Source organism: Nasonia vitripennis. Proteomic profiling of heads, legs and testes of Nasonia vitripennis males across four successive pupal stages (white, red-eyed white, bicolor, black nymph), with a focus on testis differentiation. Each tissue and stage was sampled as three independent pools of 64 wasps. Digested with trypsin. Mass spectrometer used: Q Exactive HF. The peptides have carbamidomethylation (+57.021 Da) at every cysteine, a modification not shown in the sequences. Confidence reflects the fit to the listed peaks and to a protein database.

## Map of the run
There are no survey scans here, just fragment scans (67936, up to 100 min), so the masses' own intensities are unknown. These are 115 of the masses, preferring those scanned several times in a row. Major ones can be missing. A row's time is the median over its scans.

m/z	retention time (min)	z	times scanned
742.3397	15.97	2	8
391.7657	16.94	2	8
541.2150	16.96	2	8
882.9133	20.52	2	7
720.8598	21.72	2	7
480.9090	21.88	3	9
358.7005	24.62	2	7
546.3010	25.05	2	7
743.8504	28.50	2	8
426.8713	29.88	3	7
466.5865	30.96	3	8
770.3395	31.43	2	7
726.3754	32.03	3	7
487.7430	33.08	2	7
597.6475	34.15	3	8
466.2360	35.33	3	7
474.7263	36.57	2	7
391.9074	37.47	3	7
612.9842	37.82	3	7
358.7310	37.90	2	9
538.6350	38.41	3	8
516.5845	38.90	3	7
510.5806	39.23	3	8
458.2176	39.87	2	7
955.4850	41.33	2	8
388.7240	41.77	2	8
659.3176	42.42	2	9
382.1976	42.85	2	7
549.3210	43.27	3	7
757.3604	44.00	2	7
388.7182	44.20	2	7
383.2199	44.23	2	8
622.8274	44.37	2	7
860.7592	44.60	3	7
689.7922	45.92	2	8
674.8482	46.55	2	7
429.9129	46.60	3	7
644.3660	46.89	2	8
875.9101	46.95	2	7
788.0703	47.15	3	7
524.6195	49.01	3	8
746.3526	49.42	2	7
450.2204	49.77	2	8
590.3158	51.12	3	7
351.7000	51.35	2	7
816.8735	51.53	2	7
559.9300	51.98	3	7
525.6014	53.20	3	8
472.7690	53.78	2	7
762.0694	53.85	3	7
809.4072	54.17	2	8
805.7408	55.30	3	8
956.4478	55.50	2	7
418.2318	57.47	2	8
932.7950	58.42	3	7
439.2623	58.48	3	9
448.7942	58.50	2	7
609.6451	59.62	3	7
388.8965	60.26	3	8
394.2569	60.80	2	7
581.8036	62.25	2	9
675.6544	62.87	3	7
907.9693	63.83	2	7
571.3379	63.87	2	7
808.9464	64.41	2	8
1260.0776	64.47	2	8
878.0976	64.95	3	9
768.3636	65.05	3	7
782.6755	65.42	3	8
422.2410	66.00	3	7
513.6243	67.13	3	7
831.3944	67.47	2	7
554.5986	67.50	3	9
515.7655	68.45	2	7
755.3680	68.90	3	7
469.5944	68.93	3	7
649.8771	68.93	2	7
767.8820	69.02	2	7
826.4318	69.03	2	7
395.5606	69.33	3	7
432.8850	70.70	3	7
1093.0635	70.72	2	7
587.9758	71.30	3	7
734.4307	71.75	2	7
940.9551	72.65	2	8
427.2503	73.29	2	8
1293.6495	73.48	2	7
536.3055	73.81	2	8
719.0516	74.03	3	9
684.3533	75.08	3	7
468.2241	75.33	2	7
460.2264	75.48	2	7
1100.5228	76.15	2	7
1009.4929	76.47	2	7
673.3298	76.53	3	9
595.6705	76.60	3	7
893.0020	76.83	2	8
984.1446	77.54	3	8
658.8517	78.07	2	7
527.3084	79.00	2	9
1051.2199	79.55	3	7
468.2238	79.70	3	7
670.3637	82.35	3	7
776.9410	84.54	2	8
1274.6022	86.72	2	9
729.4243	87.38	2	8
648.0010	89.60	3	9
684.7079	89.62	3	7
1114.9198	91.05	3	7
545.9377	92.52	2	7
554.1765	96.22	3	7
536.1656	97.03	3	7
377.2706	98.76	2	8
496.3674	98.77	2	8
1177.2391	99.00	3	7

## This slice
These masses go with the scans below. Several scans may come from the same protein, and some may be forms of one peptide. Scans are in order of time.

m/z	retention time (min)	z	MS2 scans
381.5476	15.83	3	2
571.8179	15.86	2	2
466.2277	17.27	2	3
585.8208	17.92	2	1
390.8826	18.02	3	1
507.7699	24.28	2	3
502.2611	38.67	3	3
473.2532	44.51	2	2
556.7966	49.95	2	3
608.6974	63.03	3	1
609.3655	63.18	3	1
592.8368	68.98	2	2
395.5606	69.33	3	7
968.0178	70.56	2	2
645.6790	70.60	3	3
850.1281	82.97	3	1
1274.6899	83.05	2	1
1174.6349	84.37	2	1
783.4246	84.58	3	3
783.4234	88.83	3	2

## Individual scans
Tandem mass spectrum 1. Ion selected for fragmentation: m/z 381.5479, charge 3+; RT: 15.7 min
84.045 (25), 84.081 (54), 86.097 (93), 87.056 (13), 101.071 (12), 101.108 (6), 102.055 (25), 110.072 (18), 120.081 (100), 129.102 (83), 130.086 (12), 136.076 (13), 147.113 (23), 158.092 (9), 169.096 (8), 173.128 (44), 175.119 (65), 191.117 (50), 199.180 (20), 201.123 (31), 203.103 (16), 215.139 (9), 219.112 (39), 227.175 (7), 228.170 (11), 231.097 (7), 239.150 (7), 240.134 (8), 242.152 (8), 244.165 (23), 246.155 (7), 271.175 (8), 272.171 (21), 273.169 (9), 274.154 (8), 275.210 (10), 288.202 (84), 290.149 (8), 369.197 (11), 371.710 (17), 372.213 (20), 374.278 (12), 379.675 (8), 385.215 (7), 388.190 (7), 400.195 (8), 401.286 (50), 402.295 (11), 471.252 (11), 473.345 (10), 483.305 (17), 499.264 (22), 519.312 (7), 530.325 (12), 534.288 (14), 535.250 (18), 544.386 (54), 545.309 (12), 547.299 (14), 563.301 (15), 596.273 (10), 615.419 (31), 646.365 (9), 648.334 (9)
Candidate: KQQNNELLR - almost certain
Peak identities:
- 84.045: E-H2O immonium
- 84.081: K-NH3 immonium
- 86.097: L/I immonium
- 87.056: N immonium
- 101.071: Q immonium
- 101.108: a1
- 102.055: E immonium
- 120.081: b2-H2O^2+
- 158.092: y1-NH3
- 175.119: y1
- 239.150: b2-H2O
- 240.134: b2-NH3
- 271.175: y2-NH3
- 288.202: y2
- 385.215: b3
- 401.286: y3
- 499.264: b4
- 530.325: y4
- 596.273: b5-NH3
Likely interfering peptide: FAAVVKK, charge 2, m/z 381.75; its peaks: y1 147.113, b2 219.112, y2 275.210, b3 290.149, y3 374.278, y4 473.345, y6 615.419

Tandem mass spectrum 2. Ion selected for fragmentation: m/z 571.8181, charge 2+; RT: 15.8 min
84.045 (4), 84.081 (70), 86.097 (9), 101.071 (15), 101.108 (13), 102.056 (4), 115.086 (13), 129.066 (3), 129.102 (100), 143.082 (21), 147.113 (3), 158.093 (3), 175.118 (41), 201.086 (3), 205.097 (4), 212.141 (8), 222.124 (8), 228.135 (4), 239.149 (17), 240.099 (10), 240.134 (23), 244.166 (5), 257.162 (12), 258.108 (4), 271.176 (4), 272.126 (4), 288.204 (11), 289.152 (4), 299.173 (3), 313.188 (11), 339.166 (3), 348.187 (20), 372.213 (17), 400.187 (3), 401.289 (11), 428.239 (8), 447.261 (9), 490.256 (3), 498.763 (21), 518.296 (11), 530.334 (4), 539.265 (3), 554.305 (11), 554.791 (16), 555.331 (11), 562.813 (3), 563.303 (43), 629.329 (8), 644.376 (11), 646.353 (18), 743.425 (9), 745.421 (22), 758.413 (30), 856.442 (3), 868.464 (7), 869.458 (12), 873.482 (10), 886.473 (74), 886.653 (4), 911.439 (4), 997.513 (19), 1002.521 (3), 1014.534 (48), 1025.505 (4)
Same neutral mass as scan 1, in a different charge state and at about the same time. The peaks in common include that scan's y1, y2, y3 and y4.
Candidate: KQQNNELLR - almost certain
Peak identities:
- 84.045: E-H2O immonium
- 84.081: K-NH3 immonium
- 86.097: L/I immonium
- 101.071: Q immonium
- 101.108: a1
- 102.056: E immonium
- 158.093: y1-NH3
- 175.118: y1
- 239.149: b2-H2O
- 240.134: b2-NH3
- 257.162: b2
- 271.176: y2-NH3
- 288.204: y2
- 401.289: y3
- 498.763: y8-H2O^2+
- 530.334: y4
- 562.813: prec-H2O^2+
- 563.303: prec-NH3^2+
- 644.376: y5
- 758.413: y6
- 868.464: y7-H2O
- 869.458: y7-NH3
- 886.473: y7
- 997.513: y8-NH3
- 1014.534: y8
Likely interfering peptide: AAEQVQAVSNK, charge 2, m/z 572.80; its peaks: b2 143.082, y1 147.113, b3 272.126, y3 348.187, b4 400.187, y4 447.261, y5 518.296, y6 646.353, y7 745.421, y8 873.482, y9 1002.521

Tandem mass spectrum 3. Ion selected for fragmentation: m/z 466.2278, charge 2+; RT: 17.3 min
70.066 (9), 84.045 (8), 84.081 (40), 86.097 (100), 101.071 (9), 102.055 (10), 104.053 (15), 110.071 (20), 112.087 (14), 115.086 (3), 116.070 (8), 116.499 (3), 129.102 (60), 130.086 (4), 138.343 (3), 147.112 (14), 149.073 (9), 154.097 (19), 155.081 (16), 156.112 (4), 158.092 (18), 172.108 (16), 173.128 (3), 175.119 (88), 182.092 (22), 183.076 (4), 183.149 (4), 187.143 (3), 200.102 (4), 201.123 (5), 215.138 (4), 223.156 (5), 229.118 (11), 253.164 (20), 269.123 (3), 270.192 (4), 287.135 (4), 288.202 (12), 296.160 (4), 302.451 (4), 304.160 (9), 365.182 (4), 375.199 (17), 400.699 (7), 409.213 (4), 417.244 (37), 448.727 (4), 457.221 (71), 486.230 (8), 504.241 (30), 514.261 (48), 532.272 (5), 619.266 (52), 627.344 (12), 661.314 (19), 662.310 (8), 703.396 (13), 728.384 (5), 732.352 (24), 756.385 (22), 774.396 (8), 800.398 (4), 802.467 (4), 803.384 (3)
Candidate: QALDEAER - almost certain
Peak identities:
- 84.045: E-H2O immonium
- 86.097: L/I immonium
- 101.071: a1
- 102.055: E immonium
- 112.087: R-NH3 immonium
- 158.092: y1-NH3
- 172.108: a2
- 175.119: y1
- 182.092: b2-H2O
- 183.076: b2-NH3
- 200.102: b2
- 201.123: int LD-CO
- 229.118: int LD
- 287.135: y2-NH3
- 296.160: b3-NH3
- 304.160: y2
- 375.199: y3
- 457.221: prec-H2O^2+
- 486.230: y4-H2O
- 504.241: y4
- 619.266: y5
- 732.352: y6
- 803.384: y7

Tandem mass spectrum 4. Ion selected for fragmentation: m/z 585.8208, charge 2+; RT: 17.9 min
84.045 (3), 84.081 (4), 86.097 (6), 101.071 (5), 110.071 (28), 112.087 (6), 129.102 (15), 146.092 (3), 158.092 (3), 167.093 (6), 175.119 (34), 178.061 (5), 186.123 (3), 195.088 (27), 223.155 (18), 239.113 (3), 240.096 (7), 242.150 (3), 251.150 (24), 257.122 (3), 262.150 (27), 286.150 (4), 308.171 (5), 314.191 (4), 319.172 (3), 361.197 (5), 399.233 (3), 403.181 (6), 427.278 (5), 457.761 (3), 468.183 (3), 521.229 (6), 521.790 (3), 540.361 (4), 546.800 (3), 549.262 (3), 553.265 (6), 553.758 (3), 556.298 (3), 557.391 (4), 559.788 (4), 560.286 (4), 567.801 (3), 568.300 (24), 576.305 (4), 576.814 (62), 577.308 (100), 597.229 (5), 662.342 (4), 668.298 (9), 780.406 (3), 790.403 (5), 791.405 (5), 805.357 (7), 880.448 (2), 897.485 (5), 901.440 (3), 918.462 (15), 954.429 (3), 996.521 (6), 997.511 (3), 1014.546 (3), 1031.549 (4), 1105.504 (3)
Candidate: QQNNELLRR - almost certain
Peak identities:
- 84.045: E-H2O immonium
- 86.097: L/I immonium
- 101.071: a1
- 112.087: R-NH3 immonium
- 158.092: y1-NH3
- 175.119: y1
- 239.113: b2-H2O
- 240.096: b2-NH3
- 257.122: b2
- 314.191: y2-NH3
- 427.278: y3-NH3
- 457.761: y7^2+
- 468.183: b4-NH3
- 521.790: y8^2+
- 540.361: y4-NH3
- 557.391: y4
- 576.814: prec-H2O^2+
- 577.308: prec-NH3^2+
- 597.229: b5-NH3
- 897.485: y7-NH3
- 996.521: b8
Likely interfering peptide: HLQQLTESGR, charge 2, m/z 584.81; its peaks: b2 251.150, y3 319.172, y5 549.262, y6 662.342, y7 790.403, y8 918.462, y9 1031.549

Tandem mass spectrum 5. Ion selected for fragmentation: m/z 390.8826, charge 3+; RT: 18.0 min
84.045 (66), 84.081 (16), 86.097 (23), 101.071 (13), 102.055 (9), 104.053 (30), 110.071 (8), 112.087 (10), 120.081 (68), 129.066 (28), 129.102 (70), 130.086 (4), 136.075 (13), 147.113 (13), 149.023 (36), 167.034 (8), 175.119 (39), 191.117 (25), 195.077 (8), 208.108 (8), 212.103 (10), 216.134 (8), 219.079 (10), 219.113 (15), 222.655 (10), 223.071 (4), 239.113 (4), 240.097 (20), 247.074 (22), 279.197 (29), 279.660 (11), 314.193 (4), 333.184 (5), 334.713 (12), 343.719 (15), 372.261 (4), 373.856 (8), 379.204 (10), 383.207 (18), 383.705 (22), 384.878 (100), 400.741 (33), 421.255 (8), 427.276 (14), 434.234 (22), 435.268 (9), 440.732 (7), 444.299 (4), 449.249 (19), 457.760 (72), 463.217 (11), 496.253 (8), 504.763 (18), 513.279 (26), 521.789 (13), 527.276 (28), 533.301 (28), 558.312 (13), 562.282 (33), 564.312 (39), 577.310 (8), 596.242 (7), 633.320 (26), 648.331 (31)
Same neutral mass as scan 4, in a different charge state and at about the same time. The peaks in common include that scan's y1, y7^2+ and y8^2+.
Candidate: QQNNELLRR - almost certain
Peak identities:
- 84.045: E-H2O immonium
- 86.097: L/I immonium
- 101.071: a1
- 102.055: E immonium
- 112.087: R-NH3 immonium
- 175.119: y1
- 222.655: y3^2+
- 239.113: b2-H2O
- 240.097: b2-NH3
- 279.197: y4^2+
- 314.193: y2-NH3
- 334.713: y5-H2O^2+
- 343.719: y5^2+
- 384.878: prec-H2O^3+
- 400.741: y6^2+
- 427.276: y3-NH3
- 444.299: y3
- 449.249: y7-NH3^2+
- 457.760: y7^2+
- 513.279: y8-NH3^2+
- 521.789: y8^2+
- 596.242: b5-H2O

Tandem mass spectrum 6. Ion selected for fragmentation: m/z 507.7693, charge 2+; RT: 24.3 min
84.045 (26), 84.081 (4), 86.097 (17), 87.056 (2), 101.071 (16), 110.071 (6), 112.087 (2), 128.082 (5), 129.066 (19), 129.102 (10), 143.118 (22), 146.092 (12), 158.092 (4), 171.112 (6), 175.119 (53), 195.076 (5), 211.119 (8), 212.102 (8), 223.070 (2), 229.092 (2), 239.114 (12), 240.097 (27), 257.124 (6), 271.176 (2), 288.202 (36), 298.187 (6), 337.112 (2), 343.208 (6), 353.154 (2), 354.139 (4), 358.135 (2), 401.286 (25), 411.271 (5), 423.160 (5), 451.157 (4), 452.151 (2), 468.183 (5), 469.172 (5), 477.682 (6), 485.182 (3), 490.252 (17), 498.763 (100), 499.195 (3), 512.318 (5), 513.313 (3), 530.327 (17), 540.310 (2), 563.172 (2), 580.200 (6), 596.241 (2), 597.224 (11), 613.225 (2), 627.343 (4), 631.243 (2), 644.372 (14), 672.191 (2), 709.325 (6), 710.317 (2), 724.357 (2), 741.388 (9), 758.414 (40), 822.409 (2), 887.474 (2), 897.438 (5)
Relative to scan 2, the neutral mass is about 128.10 Da lighter. The peaks in common include scan 2's y1, y2, y3, y4, y5 and y6.
Candidate: QQNNELLR - almost certain
Peak identities:
- 84.045: E-H2O immonium
- 86.097: L/I immonium
- 87.056: N immonium
- 101.071: a1
- 112.087: R-NH3 immonium
- 158.092: y1-NH3
- 175.119: y1
- 229.092: int NN
- 239.114: b2-H2O
- 240.097: b2-NH3
- 257.124: b2
- 271.176: y2-NH3
- 288.202: y2
- 353.154: b3-H2O
- 354.139: b3-NH3
- 358.135: int NNE
- 401.286: y3
- 468.183: b4-NH3
- 498.763: prec-H2O^2+
- 512.318: y4-H2O
- 530.327: y4
- 596.241: b5-H2O
- 597.224: b5-NH3
- 627.343: y5-NH3
- 644.372: y5
- 709.325: b6-H2O
- 741.388: y6-NH3
- 758.414: y6
- 822.409: b7-H2O

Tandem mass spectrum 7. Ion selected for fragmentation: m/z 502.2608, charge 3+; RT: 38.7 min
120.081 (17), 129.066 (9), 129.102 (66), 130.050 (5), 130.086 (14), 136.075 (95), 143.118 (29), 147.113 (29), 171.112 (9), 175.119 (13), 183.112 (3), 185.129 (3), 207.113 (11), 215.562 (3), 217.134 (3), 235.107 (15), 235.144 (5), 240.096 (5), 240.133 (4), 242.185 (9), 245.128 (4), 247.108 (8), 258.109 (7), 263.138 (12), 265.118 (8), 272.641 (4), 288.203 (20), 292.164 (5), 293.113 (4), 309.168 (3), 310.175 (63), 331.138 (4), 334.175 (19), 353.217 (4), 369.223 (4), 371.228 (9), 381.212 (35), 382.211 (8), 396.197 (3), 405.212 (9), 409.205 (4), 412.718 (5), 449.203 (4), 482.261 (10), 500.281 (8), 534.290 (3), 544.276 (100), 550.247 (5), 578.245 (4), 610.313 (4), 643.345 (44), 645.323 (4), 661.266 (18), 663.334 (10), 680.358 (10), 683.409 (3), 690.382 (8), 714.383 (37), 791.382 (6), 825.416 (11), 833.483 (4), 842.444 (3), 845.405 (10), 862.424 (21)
Candidate: LKEYEQAVYAYK - almost certain
Peak identities:
- 129.102: y1-H2O
- 130.086: y1-NH3
- 136.075: Y immonium
- 143.118: int AV-CO
- 147.113: y1
- 171.112: int AV
- 207.113: int YA-CO
- 235.107: int YA
- 235.144: int VY-CO
- 240.096: int EQ-H2O
- 242.185: b2
- 258.109: int EQ
- 263.138: int VY
- 265.118: int EY-CO
- 272.641: y4^2+
- 292.164: y2-H2O
- 293.113: int EY
- 310.175: y2
- 334.175: int AVY
- 353.217: b3-H2O
- 371.228: b3
- 381.212: y3
- 396.197: b6^2+
- 405.212: int AVYA
- 534.290: b4
- 544.276: y4
- 550.247: int KEYE
- 643.345: y5
- 645.323: b5-H2O
- 663.334: b5
- 714.383: y6
- 825.416: y7-NH3
- 842.444: y7
- 845.405: b7-NH3
- 862.424: b7

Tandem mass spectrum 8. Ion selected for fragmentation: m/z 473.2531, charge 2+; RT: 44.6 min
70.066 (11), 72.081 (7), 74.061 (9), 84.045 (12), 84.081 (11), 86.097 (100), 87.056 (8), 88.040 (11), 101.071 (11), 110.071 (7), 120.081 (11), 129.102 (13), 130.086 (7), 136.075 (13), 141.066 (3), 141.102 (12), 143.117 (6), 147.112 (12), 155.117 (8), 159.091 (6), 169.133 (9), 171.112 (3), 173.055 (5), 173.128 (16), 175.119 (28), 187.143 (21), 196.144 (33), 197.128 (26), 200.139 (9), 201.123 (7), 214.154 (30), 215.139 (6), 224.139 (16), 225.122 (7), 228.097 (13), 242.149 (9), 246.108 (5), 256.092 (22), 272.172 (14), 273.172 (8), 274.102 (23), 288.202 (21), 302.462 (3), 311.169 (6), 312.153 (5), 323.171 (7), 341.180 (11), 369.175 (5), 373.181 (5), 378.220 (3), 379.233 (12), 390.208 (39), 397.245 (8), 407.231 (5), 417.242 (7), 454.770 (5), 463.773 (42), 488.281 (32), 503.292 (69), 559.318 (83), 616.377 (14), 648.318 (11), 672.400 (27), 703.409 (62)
Candidate: DGTLAAELR - almost certain
Peak identities:
- 74.061: T immonium
- 84.045: E-H2O immonium
- 86.097: L/I immonium
- 88.040: a1
- 173.055: b2
- 175.119: y1
- 246.108: a3
- 256.092: b3-H2O
- 274.102: b3
- 288.202: y2
- 369.175: b4-H2O
- 378.220: y7-H2O^2+
- 417.242: y3
- 488.281: y4
- 559.318: y5
- 672.400: y6

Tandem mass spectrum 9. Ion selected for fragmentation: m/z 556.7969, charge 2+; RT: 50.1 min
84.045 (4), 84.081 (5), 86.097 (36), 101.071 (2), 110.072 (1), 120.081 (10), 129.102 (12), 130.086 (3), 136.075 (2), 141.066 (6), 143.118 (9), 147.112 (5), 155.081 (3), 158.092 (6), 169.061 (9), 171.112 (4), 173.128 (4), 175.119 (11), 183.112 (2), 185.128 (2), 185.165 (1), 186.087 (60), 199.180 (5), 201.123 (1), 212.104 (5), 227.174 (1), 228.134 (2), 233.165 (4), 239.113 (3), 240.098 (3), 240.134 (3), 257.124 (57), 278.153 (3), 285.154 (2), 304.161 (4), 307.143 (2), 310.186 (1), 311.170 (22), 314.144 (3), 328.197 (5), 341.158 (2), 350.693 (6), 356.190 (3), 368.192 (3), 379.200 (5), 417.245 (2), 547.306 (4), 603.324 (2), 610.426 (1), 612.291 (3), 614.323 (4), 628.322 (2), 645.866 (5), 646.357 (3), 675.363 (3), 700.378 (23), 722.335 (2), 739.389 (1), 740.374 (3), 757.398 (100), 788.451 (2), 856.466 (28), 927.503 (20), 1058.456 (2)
Candidate: ANAVGPWIER - almost certain
Peak identities:
- 84.045: E-H2O immonium
- 86.097: L/I immonium
- 143.118: int AV-CO
- 155.081: int GP
- 158.092: a2
- 169.061: b2-NH3
- 171.112: int AV
- 175.119: y1
- 186.087: b2
- 228.134: int AVG
- 239.113: b3-H2O
- 240.098: b3-NH3
- 257.124: b3
- 285.154: int NAV
- 304.161: y2
- 328.197: a4
- 341.158: int GPW
- 350.693: y5^2+
- 356.190: b4
- 379.200: y6^2+
- 417.245: y3
- 603.324: y4
- 700.378: y5
- 739.389: y6-H2O
- 740.374: y6-NH3
- 757.398: y6
- 856.466: y7
- 927.503: y8

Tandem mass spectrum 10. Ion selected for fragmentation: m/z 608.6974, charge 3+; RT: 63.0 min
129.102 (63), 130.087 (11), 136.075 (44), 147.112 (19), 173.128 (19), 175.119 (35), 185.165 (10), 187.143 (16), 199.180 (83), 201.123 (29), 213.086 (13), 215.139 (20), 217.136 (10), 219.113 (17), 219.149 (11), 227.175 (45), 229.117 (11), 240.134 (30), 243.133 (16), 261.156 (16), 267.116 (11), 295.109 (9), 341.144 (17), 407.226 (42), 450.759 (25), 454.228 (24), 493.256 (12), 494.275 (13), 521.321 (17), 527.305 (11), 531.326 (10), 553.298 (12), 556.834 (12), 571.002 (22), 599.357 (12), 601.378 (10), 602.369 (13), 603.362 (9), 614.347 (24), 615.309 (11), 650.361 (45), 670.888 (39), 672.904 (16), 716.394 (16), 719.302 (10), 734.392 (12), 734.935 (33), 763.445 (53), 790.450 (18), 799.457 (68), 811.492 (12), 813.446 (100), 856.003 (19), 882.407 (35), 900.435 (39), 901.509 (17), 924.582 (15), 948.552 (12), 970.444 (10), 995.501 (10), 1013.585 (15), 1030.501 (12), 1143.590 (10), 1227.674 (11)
Candidate: ILEKIDVLHLEFAKR - almost certain
Peak identities:
- 175.119: y1
- 199.180: a2
- 227.175: b2
- 450.759: y7^2+
- 521.321: y4
- 531.326: b9^2+
- 556.834: y9^2+
- 571.002: y14^3+
- 614.347: y10^2+
- 650.361: y5
- 670.888: y11^2+
- 734.935: y12^2+
- 763.445: y6
- 790.450: y13-H2O^2+
- 799.457: y13^2+
- 811.492: b7
- 856.003: y14^2+
- 924.582: b8
- 1013.585: y8
- 1227.674: y10

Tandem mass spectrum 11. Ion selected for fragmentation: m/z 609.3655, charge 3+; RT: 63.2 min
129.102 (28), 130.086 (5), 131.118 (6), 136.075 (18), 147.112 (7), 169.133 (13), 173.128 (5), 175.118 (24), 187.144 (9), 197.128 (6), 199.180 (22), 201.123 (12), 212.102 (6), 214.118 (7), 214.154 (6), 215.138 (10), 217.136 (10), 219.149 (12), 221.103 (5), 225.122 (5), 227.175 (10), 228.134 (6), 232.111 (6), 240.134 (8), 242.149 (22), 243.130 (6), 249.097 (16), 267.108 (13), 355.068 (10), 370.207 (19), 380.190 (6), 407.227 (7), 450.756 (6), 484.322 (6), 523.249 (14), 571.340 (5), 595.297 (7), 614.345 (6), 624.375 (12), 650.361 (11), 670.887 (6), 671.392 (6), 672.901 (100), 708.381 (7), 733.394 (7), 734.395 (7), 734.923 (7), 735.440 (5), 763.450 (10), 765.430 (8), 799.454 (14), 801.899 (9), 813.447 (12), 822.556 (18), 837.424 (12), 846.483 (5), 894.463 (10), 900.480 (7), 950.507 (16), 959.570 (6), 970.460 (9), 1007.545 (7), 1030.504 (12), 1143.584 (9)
Candidate: ILEKIDVLHLEFAKR selected as M+2 - almost certain
Peak identities:
- 175.118: y1
- 199.180: a2
- 227.175: b2
- 450.756: y7^2+
- 614.345: y10^2+
- 650.361: y5
- 670.887: y11^2+
- 671.392: y11^2+ M+1
- 763.450: y6
- 799.454: y13^2+

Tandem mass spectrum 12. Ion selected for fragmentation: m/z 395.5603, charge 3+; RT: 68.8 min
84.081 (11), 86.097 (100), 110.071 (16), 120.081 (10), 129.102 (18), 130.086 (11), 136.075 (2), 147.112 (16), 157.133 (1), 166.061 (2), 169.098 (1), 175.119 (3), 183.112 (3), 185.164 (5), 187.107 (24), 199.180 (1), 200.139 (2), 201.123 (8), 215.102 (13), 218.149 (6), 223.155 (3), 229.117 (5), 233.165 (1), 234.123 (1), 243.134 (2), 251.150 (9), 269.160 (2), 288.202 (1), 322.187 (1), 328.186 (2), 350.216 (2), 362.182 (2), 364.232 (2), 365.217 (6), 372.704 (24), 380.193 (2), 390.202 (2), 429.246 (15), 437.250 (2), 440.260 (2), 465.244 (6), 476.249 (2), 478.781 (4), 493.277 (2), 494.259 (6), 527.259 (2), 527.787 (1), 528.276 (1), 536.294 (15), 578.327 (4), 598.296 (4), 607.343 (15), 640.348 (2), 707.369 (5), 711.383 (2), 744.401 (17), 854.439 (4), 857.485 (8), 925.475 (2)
Candidate: IDVLHLEFAK - almost certain
Peak identities:
- 84.081: K-NH3 immonium
- 86.097: L/I immonium
- 110.071: H immonium
- 120.081: F immonium
- 129.102: y1-H2O
- 130.086: y1-NH3
- 147.112: y1
- 183.112: y3^2+
- 187.107: int DV-CO
- 200.139: y2-H2O
- 201.123: a2
- 215.102: int DV
- 218.149: y2
- 223.155: int LH-CO
- 229.117: b2
- 243.134: int LE
- 251.150: int LH
- 328.186: b3
- 350.216: int VLH
- 362.182: int HLE-H2O
- 364.232: int LHL
- 365.217: y3
- 372.704: y6^2+
- 380.193: int HLE
- 390.202: int LEF
- 429.246: y7^2+
- 465.244: int DVLH
- 476.249: y4-H2O
- 478.781: y8^2+
- 493.277: int LHLE
- 494.259: y4
- 527.259: int HLEF
- 536.294: y9^2+
- 578.327: b5
- 607.343: y5
- 744.401: y6
- 857.485: y7

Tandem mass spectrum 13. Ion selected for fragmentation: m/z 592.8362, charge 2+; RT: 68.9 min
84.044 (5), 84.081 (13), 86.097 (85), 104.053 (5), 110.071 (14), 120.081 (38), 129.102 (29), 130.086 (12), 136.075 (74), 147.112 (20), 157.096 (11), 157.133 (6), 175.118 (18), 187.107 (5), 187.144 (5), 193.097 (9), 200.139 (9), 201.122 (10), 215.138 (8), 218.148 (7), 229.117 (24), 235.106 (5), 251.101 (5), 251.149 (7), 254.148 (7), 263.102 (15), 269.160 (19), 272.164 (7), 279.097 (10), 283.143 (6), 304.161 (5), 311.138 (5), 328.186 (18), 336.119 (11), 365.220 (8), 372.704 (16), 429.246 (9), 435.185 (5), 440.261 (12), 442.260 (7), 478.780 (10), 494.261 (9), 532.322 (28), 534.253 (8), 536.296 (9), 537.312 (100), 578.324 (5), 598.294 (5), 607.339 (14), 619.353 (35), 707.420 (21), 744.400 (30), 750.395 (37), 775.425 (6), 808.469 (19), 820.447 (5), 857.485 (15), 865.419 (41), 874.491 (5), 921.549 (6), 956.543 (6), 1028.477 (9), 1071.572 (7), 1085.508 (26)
Same neutral mass as scan 12, in a different charge state and at about the same time. Shared peaks include that scan's y4, y5, y6, y6^2+, y7, y7^2+, y8^2+ and y9^2+.
Candidate: IDVLHLEFAK - almost certain
Peak identities:
- 84.044: E-H2O immonium
- 84.081: K-NH3 immonium
- 86.097: L/I immonium
- 110.071: H immonium
- 120.081: F immonium
- 129.102: y1-H2O
- 130.086: y1-NH3
- 147.112: y1
- 200.139: y2-H2O
- 201.122: a2
- 218.148: y2
- 229.117: b2
- 328.186: b3
- 365.220: y3
- 372.704: y6^2+
- 429.246: y7^2+
- 478.780: y8^2+
- 494.261: y4
- 536.296: y9^2+
- 578.324: b5
- 607.339: y5
- 744.400: y6
- 820.447: b7
- 857.485: y7
- 956.543: y8
- 1071.572: y9
Likely interfering peptide: VGYDMSPFIR, charge 2, m/z 592.79; its peaks: b2 157.096, y1 175.118, b4 435.185, y4 532.322, y5 619.353, y6 750.395, y7 865.419, y8 1028.477, y9 1085.508

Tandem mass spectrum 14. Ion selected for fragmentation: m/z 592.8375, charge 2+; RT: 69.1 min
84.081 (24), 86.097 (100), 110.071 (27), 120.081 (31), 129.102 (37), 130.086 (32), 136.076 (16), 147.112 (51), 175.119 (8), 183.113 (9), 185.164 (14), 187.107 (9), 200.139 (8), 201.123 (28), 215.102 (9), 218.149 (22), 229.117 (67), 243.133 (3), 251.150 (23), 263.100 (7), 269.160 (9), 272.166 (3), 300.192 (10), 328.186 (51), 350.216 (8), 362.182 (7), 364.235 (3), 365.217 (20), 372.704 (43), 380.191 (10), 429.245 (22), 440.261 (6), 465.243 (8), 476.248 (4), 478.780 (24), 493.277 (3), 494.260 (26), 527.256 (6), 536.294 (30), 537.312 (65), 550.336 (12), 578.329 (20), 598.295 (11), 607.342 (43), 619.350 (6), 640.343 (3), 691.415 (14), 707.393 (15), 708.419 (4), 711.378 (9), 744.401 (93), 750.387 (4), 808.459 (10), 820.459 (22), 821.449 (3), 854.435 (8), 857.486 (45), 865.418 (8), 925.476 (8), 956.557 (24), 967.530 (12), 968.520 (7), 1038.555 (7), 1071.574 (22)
The same neutral mass as scan 12, in a different charge state and at about the same time. The peaks in common include scan 12's y4, y5, y6, y6^2+, y7, y7^2+, y8^2+ and y9^2+.
Candidate: IDVLHLEFAK - almost certain
Peak identities:
- 84.081: K-NH3 immonium
- 86.097: L/I immonium
- 110.071: H immonium
- 120.081: F immonium
- 129.102: y1-H2O
- 130.086: y1-NH3
- 147.112: y1
- 187.107: int DV-CO
- 200.139: y2-H2O
- 201.123: a2
- 215.102: int DV
- 218.149: y2
- 229.117: b2
- 243.133: int LE
- 251.150: int LH
- 300.192: a3
- 328.186: b3
- 350.216: int VLH
- 362.182: int HLE-H2O
- 364.235: int LHL
- 365.217: y3
- 372.704: y6^2+
- 380.191: int HLE
- 429.245: y7^2+
- 465.243: int DVLH
- 476.248: y4-H2O
- 478.780: y8^2+
- 493.277: int LHLE
- 494.260: y4
- 527.256: int HLEF
- 536.294: y9^2+
- 550.336: a5
- 578.329: b5
- 607.342: y5
- 691.415: b6
- 744.401: y6
- 820.459: b7
- 857.486: y7
- 956.557: y8
- 967.530: b8
- 1038.555: b9
- 1071.574: y9

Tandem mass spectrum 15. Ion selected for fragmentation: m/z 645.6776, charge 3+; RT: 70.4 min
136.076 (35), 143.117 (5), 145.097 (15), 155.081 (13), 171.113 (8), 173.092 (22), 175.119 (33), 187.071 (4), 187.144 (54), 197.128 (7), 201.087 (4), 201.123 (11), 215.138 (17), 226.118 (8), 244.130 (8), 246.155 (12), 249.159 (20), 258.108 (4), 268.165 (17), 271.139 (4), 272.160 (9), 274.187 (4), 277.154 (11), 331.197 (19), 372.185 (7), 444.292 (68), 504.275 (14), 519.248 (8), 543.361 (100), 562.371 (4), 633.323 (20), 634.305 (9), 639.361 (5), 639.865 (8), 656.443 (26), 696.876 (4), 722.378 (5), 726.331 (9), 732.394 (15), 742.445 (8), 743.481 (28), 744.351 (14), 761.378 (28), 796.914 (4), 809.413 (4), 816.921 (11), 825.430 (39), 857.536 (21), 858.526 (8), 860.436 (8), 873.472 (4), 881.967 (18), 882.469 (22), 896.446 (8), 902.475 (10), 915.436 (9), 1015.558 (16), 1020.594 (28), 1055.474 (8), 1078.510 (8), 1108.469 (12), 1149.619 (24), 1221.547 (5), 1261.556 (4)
Candidate: ATLGEADKEYNSIVGLVR - almost certain
Peak identities:
- 136.076: Y immonium
- 143.117: int LG-CO
- 145.097: a2
- 155.081: b2-H2O
- 171.113: int LG
- 173.092: b2
- 175.119: y1
- 187.071: int GE
- 187.144: int TL-CO
- 197.128: int TL-H2O
- 201.087: int EA
- 201.123: int SI
- 215.138: int TL
- 244.130: int DK
- 258.108: int GEA
- 268.165: b3-H2O
- 272.160: int TLG
- 274.187: y2
- 444.292: y4
- 543.361: y5
- 639.361: y11^2+
- 656.443: y6
- 696.876: y12^2+
- 732.394: y13^2+
- 743.481: y7
- 796.914: y14^2+
- 816.921: y15-NH3^2+
- 825.430: y15^2+
- 881.967: y16^2+
- 882.469: y16^2+ M+1
- 915.436: b9
- 1020.594: y9
- 1078.510: b10
- 1149.619: y10
- 1261.556: b12-H2O

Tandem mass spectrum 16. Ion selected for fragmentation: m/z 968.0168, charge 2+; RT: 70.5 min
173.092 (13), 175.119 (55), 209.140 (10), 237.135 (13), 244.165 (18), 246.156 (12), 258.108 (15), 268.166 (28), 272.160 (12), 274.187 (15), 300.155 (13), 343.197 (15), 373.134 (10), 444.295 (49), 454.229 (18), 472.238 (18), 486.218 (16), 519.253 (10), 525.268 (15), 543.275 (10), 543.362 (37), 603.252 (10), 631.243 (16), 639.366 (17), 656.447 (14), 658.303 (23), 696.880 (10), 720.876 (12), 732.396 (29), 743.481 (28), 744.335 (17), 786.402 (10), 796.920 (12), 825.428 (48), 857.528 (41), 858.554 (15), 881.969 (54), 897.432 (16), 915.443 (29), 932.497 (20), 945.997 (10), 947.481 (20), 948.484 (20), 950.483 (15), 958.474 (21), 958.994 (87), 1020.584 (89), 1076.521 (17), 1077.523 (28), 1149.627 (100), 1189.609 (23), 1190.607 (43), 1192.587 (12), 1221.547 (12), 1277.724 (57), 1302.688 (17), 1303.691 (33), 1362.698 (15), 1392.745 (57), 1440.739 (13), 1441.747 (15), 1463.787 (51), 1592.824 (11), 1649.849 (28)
The same neutral mass as scan 15, in a different charge state and at about the same time. The peaks in common include scan 15's y9, y10, y11^2+, y12^2+, y13^2+, y14^2+, y15^2+ and y16^2+.
Candidate: ATLGEADKEYNSIVGLVR - almost certain
Peak identities:
- 173.092: b2
- 175.119: y1
- 258.108: int GEA
- 268.166: b3-H2O
- 272.160: int TLG
- 274.187: y2
- 300.155: int LGE
- 343.197: b4
- 373.134: int GEAD
- 444.295: y4
- 454.229: b5-H2O
- 472.238: b5
- 525.268: b6-H2O
- 543.275: b6
- 543.362: y5
- 639.366: y11^2+
- 656.447: y6
- 658.303: b7
- 696.880: y12^2+
- 732.396: y13^2+
- 743.481: y7
- 786.402: b8
- 796.920: y14^2+
- 825.428: y15^2+
- 857.528: y8
- 881.969: y16^2+
- 897.432: b9-H2O
- 915.443: b9
- 932.497: y17^2+
- 1020.584: y9
- 1149.627: y10
- 1277.724: y11
- 1392.745: y12
- 1463.787: y13
- 1592.824: y14
- 1649.849: y15

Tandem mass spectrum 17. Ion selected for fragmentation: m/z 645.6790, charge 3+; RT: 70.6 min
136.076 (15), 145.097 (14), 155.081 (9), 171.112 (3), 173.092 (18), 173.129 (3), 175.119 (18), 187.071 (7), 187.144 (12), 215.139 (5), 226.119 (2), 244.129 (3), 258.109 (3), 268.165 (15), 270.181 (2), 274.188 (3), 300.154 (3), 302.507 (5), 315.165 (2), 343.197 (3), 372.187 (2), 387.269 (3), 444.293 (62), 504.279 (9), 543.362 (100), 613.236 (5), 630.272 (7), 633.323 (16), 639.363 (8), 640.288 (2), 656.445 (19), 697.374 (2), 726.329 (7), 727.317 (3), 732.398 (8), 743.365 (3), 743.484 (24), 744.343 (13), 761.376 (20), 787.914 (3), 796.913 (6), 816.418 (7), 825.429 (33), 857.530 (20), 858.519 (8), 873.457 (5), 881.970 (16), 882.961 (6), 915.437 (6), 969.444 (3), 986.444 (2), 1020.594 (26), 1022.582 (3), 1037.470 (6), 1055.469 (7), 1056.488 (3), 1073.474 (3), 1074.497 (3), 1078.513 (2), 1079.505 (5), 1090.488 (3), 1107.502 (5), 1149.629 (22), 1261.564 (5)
Same neutral mass as scan 16, in a different charge state and at about the same time. Shared peaks include that scan's y8, y9, y10, y11^2+, y13^2+, y14^2+, y15^2+ and y16^2+.
Candidate: ATLGEADKEYNSIVGLVR - almost certain
Peak identities:
- 136.076: Y immonium
- 145.097: a2
- 155.081: b2-H2O
- 171.112: int LG
- 173.092: b2
- 175.119: y1
- 187.071: int GE
- 187.144: int TL-CO
- 215.139: int TL
- 244.129: int DK
- 258.109: int GEA
- 268.165: b3-H2O
- 270.181: int IVG
- 274.188: y2
- 300.154: int LGE
- 315.165: int ADK
- 343.197: b4
- 387.269: y3
- 444.293: y4
- 543.362: y5
- 639.363: y11^2+
- 640.288: b12^2+
- 656.445: y6
- 732.398: y13^2+
- 743.484: y7
- 787.914: y14-H2O^2+
- 796.913: y14^2+
- 816.418: y15-H2O^2+
- 825.429: y15^2+
- 857.530: y8
- 873.457: y16-NH3^2+
- 881.970: y16^2+
- 915.437: b9
- 1020.594: y9
- 1078.513: b10
- 1149.629: y10
- 1261.564: b12-H2O

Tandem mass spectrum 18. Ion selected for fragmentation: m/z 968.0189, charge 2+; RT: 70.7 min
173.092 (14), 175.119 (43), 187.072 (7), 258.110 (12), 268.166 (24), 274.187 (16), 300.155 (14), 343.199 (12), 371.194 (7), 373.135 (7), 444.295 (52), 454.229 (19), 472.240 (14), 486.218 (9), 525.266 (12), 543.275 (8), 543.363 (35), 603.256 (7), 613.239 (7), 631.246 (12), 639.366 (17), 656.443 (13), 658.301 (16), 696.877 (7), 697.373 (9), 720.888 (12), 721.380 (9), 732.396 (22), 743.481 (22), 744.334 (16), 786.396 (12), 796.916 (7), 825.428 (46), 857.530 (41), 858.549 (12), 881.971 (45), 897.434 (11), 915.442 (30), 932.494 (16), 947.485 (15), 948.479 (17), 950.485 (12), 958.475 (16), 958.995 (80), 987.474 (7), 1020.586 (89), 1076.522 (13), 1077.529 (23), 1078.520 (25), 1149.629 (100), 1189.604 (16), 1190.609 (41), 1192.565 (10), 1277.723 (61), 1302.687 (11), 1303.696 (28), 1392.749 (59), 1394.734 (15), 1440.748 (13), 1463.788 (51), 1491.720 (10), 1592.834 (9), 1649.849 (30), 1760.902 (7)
The same precursor as scan 16 and at about the same time. Recurring here: scan 16's y13, y13^2+, y14, y14^2+, y15, y15^2+, y16^2+ and y17^2+.
Candidate: ATLGEADKEYNSIVGLVR - highly likely
Peak identities:
- 173.092: b2
- 175.119: y1
- 187.072: int GE
- 258.110: int GEA
- 268.166: b3-H2O
- 274.187: y2
- 300.155: int LGE
- 343.199: b4
- 371.194: int LGEA
- 373.135: int GEAD
- 444.295: y4
- 454.229: b5-H2O
- 472.240: b5
- 525.266: b6-H2O
- 543.275: b6
- 543.363: y5
- 639.366: y11^2+
- 656.443: y6
- 658.301: b7
- 696.877: y12^2+
- 697.373: y12^2+ M+1
- 732.396: y13^2+
- 743.481: y7
- 786.396: b8
- 796.916: y14^2+
- 825.428: y15^2+
- 857.530: y8
- 881.971: y16^2+
- 897.434: b9-H2O
- 915.442: b9
- 932.494: y17^2+
- 1020.586: y9
- 1149.629: y10
- 1277.723: y11
- 1392.749: y12
- 1463.788: y13
- 1491.720: b14
- 1592.834: y14
- 1649.849: y15
- 1760.902: b17

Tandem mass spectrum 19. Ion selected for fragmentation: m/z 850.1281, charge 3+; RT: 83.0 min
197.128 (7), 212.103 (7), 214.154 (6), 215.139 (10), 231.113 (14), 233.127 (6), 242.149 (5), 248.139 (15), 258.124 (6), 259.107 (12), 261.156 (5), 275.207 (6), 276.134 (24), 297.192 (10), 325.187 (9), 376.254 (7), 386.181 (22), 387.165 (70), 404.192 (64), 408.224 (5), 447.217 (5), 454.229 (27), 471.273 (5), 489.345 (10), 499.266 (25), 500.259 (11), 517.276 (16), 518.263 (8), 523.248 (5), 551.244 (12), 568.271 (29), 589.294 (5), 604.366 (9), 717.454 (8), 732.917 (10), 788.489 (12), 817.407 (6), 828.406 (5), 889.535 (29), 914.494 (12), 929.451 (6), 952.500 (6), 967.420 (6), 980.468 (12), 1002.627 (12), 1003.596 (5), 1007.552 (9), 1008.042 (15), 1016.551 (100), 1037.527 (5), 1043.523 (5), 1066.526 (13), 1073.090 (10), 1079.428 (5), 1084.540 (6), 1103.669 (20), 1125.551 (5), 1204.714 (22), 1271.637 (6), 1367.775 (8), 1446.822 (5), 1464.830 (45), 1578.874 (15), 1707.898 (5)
Candidate: QFQIPGGLENPYTTLTALDLTKK - almost certain
Peak identities:
- 197.128: int TL-H2O
- 212.103: int NP
- 214.154: int QI-CO
- 215.139: int TL
- 242.149: int QI
- 248.139: a2
- 258.124: b2-H2O
- 259.107: b2-NH3
- 275.207: y2
- 276.134: b2
- 325.187: int IPGG
- 376.254: y3
- 386.181: b3-H2O
- 387.165: b3-NH3
- 404.192: b3
- 454.229: int LENP
- 499.266: b4-H2O
- 517.276: b4
- 568.271: int PGGLEN
- 604.366: y5
- 717.454: y6
- 732.917: y13^2+
- 788.489: y7
- 889.535: y8
- 1002.627: y9
- 1007.552: y19-H2O^2+
- 1008.042: y19-NH3^2+
- 1016.551: y19^2+
- 1066.526: b10-H2O
- 1073.090: y20^2+
- 1084.540: b10
- 1103.669: y10
- 1204.714: y11
- 1367.775: y12
- 1446.822: y13-H2O
- 1464.830: y13
- 1578.874: y14
- 1707.898: y15

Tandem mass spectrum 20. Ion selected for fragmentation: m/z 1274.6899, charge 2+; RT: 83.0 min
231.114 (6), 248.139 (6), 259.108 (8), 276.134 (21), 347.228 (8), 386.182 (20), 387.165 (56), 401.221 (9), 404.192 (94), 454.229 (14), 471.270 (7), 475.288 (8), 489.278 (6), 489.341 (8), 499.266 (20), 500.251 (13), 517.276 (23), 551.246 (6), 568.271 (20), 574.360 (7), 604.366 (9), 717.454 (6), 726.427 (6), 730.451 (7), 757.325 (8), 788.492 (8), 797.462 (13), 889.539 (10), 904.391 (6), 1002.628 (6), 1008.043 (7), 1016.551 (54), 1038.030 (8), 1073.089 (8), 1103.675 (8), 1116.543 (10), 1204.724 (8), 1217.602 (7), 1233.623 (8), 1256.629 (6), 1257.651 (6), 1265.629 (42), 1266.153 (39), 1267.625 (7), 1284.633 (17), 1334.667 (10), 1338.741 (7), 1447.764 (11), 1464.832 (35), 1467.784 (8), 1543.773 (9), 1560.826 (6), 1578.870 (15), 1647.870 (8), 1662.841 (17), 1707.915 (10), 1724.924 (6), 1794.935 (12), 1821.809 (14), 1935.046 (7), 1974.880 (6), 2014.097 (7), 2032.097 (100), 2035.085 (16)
The same neutral mass as scan 19, in a different charge state and at about the same time. Recurring here: scan 19's y9, y10, y11, y13, y14, y15, y19^2+ and y20^2+.
Candidate: QFQIPGGLENPYTTLTALDLTKK - almost certain
Peak identities:
- 248.139: a2
- 259.108: b2-NH3
- 276.134: b2
- 386.182: b3-H2O
- 387.165: b3-NH3
- 404.192: b3
- 454.229: int LENP
- 489.278: a4
- 489.341: y4
- 499.266: b4-H2O
- 500.251: b4-NH3
- 517.276: b4
- 568.271: int PGGLEN
- 604.366: y5
- 717.454: y6
- 788.492: y7
- 889.539: y8
- 1002.628: y9
- 1008.043: y19-NH3^2+
- 1016.551: y19^2+
- 1073.089: y20^2+
- 1103.675: y10
- 1204.724: y11
- 1266.153: prec-NH3^2+
- 1464.832: y13
- 1578.870: y14
- 1707.915: y15
- 1935.046: y18
- 2014.097: y19-H2O
- 2032.097: y19
Likely interfering peptide: ENTEGEYSGIEHEIVEGVVQSIK, charge 2, m/z 1273.62; its peaks: y3 347.228, y4 475.288, y5 574.360, y7 730.451

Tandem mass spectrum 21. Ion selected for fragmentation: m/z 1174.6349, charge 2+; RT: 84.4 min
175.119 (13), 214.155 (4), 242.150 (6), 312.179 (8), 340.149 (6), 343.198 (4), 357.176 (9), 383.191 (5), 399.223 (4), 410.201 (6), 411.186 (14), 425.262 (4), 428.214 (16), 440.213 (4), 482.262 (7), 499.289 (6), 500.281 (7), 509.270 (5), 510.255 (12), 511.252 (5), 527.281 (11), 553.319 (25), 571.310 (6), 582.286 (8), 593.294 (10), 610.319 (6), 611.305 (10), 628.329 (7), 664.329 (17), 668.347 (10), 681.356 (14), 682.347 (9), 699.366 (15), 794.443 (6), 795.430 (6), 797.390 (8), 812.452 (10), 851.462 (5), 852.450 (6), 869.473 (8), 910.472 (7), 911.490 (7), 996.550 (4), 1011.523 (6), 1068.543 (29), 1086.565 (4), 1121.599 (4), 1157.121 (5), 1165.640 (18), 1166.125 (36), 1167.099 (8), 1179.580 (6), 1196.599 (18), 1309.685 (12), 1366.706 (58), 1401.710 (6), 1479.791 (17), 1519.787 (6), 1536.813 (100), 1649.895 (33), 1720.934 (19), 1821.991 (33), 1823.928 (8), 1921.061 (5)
Candidate: QLDAVTAIGLGLQGTLEDQLHR - almost certain
Peak identities:
- 175.119: y1
- 214.155: a2
- 242.150: b2
- 312.179: y2
- 340.149: b3-NH3
- 343.198: int AVTA
- 357.176: b3
- 399.223: int LDAV
- 410.201: b4-H2O
- 411.186: b4-NH3
- 425.262: y3
- 428.214: b4
- 499.289: a5
- 509.270: b5-H2O
- 510.255: b5-NH3
- 527.281: b5
- 553.319: y4
- 610.319: b6-H2O
- 611.305: b6-NH3
- 628.329: b6
- 668.347: y5
- 681.356: b7-H2O
- 699.366: b7
- 794.443: b8-H2O
- 795.430: b8-NH3
- 797.390: y6
- 812.452: b8
- 851.462: b9-H2O
- 852.450: b9-NH3
- 869.473: b9
- 910.472: y7
- 911.490: y17^2+
- 996.550: y19^2+
- 1011.523: y8
- 1068.543: y9
- 1166.125: prec-NH3^2+
- 1179.580: y10-NH3
- 1196.599: y10
- 1309.685: y11
- 1366.706: y12
- 1479.791: y13
- 1519.787: y14-NH3
- 1536.813: y14
- 1649.895: y15
- 1720.934: y16
- 1821.991: y17
- 1921.061: y18

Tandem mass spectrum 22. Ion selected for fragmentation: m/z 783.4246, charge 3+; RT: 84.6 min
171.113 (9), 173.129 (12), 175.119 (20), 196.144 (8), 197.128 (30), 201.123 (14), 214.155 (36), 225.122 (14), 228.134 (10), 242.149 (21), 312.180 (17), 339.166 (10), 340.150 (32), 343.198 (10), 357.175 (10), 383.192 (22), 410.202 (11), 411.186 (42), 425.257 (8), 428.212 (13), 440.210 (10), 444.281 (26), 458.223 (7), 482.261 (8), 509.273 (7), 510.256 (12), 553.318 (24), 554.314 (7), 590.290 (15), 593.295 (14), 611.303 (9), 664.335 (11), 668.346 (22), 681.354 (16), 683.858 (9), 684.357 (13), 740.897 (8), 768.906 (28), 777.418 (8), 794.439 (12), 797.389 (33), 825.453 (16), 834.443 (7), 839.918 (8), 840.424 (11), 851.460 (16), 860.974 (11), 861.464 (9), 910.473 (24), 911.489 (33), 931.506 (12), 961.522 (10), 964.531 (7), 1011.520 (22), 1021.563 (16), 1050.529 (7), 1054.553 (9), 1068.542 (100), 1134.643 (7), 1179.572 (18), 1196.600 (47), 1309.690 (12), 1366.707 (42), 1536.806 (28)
Same neutral mass as scan 21, in a different charge state and at about the same time. The peaks in common include scan 21's y7, y8, y9, y10, y11, y12, y14 and y17^2+.
Candidate: QLDAVTAIGLGLQGTLEDQLHR - almost certain
Peak identities:
- 171.113: int AV
- 173.129: int VT-CO
- 175.119: y1
- 201.123: int VT
- 214.155: a2
- 225.122: b2-NH3
- 228.134: int GLG
- 242.149: b2
- 312.180: y2
- 339.166: b3-H2O
- 340.150: b3-NH3
- 343.198: int AVTA
- 357.175: b3
- 410.202: b4-H2O
- 411.186: b4-NH3
- 425.257: y3
- 428.212: b4
- 509.273: b5-H2O
- 510.256: b5-NH3
- 553.318: y4
- 590.290: y10-NH3^2+
- 611.303: b6-NH3
- 668.346: y5
- 681.354: b7-H2O
- 683.858: y12^2+
- 684.357: y12^2+ M+1
- 768.906: y14^2+
- 777.418: prec-H2O^3+
- 794.439: b8-H2O
- 797.389: y6
- 825.453: y15^2+
- 851.460: b9-H2O
- 860.974: y16^2+
- 910.473: y7
- 911.489: y17^2+
- 964.531: b10-H2O
- 1011.520: y8
- 1021.563: b11-H2O
- 1050.529: y9-H2O
- 1068.542: y9
- 1134.643: b12-H2O
- 1179.572: y10-NH3
- 1196.600: y10
- 1309.690: y11
- 1366.707: y12
- 1536.806: y14

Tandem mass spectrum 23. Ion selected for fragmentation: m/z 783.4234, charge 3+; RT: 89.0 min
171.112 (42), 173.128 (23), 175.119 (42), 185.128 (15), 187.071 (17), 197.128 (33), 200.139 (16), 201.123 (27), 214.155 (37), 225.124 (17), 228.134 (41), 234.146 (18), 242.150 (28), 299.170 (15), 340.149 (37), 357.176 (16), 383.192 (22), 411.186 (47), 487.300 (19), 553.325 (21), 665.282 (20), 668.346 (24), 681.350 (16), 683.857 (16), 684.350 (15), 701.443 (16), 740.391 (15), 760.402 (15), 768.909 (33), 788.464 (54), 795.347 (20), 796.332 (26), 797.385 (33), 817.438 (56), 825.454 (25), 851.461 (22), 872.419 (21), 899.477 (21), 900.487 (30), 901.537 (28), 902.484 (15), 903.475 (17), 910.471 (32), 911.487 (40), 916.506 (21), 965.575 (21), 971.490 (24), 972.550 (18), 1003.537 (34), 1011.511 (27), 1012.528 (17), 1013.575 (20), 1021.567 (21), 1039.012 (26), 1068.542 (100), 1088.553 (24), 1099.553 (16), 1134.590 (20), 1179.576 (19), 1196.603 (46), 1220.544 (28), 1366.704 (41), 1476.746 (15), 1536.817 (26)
Same precursor as scan 22, but 4 min later. Recurring here: that scan's y9, y10, y12, y12^2+, y14, y14^2+, y15^2+ and y17^2+.
Candidate: QLDAVTAIGLGLQGTLEDQLHR - almost certain
Peak identities:
- 171.112: int AV
- 173.128: int VT-CO
- 175.119: y1
- 185.128: int AI
- 187.071: int DA
- 201.123: int VT
- 214.155: a2
- 225.124: b2-NH3
- 228.134: int GLG
- 242.150: b2
- 299.170: int GLQ
- 340.149: b3-NH3
- 357.176: b3
- 411.186: b4-NH3
- 553.325: y4
- 668.346: y5
- 681.350: b7-H2O
- 683.857: y12^2+
- 740.391: y13^2+
- 760.402: y14-NH3^2+
- 768.909: y14^2+
- 797.385: y6
- 825.454: y15^2+
- 851.461: b9-H2O
- 902.484: y17-H2O^2+
- 910.471: y7
- 911.487: y17^2+
- 1011.511: y8
- 1021.567: b11-H2O
- 1068.542: y9
- 1179.576: y10-NH3
- 1196.603: y10
- 1366.704: y12
- 1536.817: y14

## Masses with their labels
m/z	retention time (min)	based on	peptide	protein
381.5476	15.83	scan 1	KQQNNELLR	Alpha-actinin, sarcomeric (A0A7M7QBT2)
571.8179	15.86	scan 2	KQQNNELLR	Alpha-actinin, sarcomeric (A0A7M7QBT2)
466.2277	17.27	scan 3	QALDEAER	Alpha-actinin, sarcomeric (A0A7M7QBT2)
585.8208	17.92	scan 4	QQNNELLRR	Alpha-actinin, sarcomeric (A0A7M7QBT2)
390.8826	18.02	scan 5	QQNNELLRR	Alpha-actinin, sarcomeric (A0A7M7QBT2)
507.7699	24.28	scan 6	QQNNELLR	Alpha-actinin, sarcomeric (A0A7M7QBT2)
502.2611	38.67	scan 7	LKEYEQAVYAYK	Alpha-actinin, sarcomeric (A0A7M7QBT2)
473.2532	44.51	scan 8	DGTLAAELR	Alpha-actinin, sarcomeric (A0A7M7QBT2)
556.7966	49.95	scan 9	ANAVGPWIER	Alpha-actinin, sarcomeric (A0A7M7QBT2)
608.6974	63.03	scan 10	ILEKIDVLHLEFAKR	Alpha-actinin, sarcomeric (A0A7M7QBT2)
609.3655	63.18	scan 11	ILEKIDVLHLEFAKR selected as M+2	Alpha-actinin, sarcomeric (A0A7M7QBT2)
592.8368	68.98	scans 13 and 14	IDVLHLEFAK	Alpha-actinin, sarcomeric (A0A7M7QBT2)
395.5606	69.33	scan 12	IDVLHLEFAK	Alpha-actinin, sarcomeric (A0A7M7QBT2)
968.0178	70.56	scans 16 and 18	ATLGEADKEYNSIVGLVR	Alpha-actinin, sarcomeric (A0A7M7QBT2)
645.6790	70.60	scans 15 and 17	ATLGEADKEYNSIVGLVR	Alpha-actinin, sarcomeric (A0A7M7QBT2)
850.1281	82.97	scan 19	QFQIPGGLENPYTTLTALDLTKK	Alpha-actinin, sarcomeric (A0A7M7QBT2)
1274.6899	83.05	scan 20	QFQIPGGLENPYTTLTALDLTKK	Alpha-actinin, sarcomeric (A0A7M7QBT2)
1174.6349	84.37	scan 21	QLDAVTAIGLGLQGTLEDQLHR	Alpha-actinin, sarcomeric (A0A7M7QBT2)
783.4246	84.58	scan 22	QLDAVTAIGLGLQGTLEDQLHR	Alpha-actinin, sarcomeric (A0A7M7QBT2)
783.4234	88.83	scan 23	QLDAVTAIGLGLQGTLEDQLHR	Alpha-actinin, sarcomeric (A0A7M7QBT2)

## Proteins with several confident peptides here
- Scans 1, 2, 3, 4, 5, 6, 7, 8, 9, 10, 11, 12, 13, 14, 15, 16, 17, 18, 19, 20, 21, 22 and 23: 12 peptides of Alpha-actinin, sarcomeric (A0A7M7QBT2). These scans cover residues 494-516, 555-572, 580-602, 614-632 and 638-681 of its 891 residues.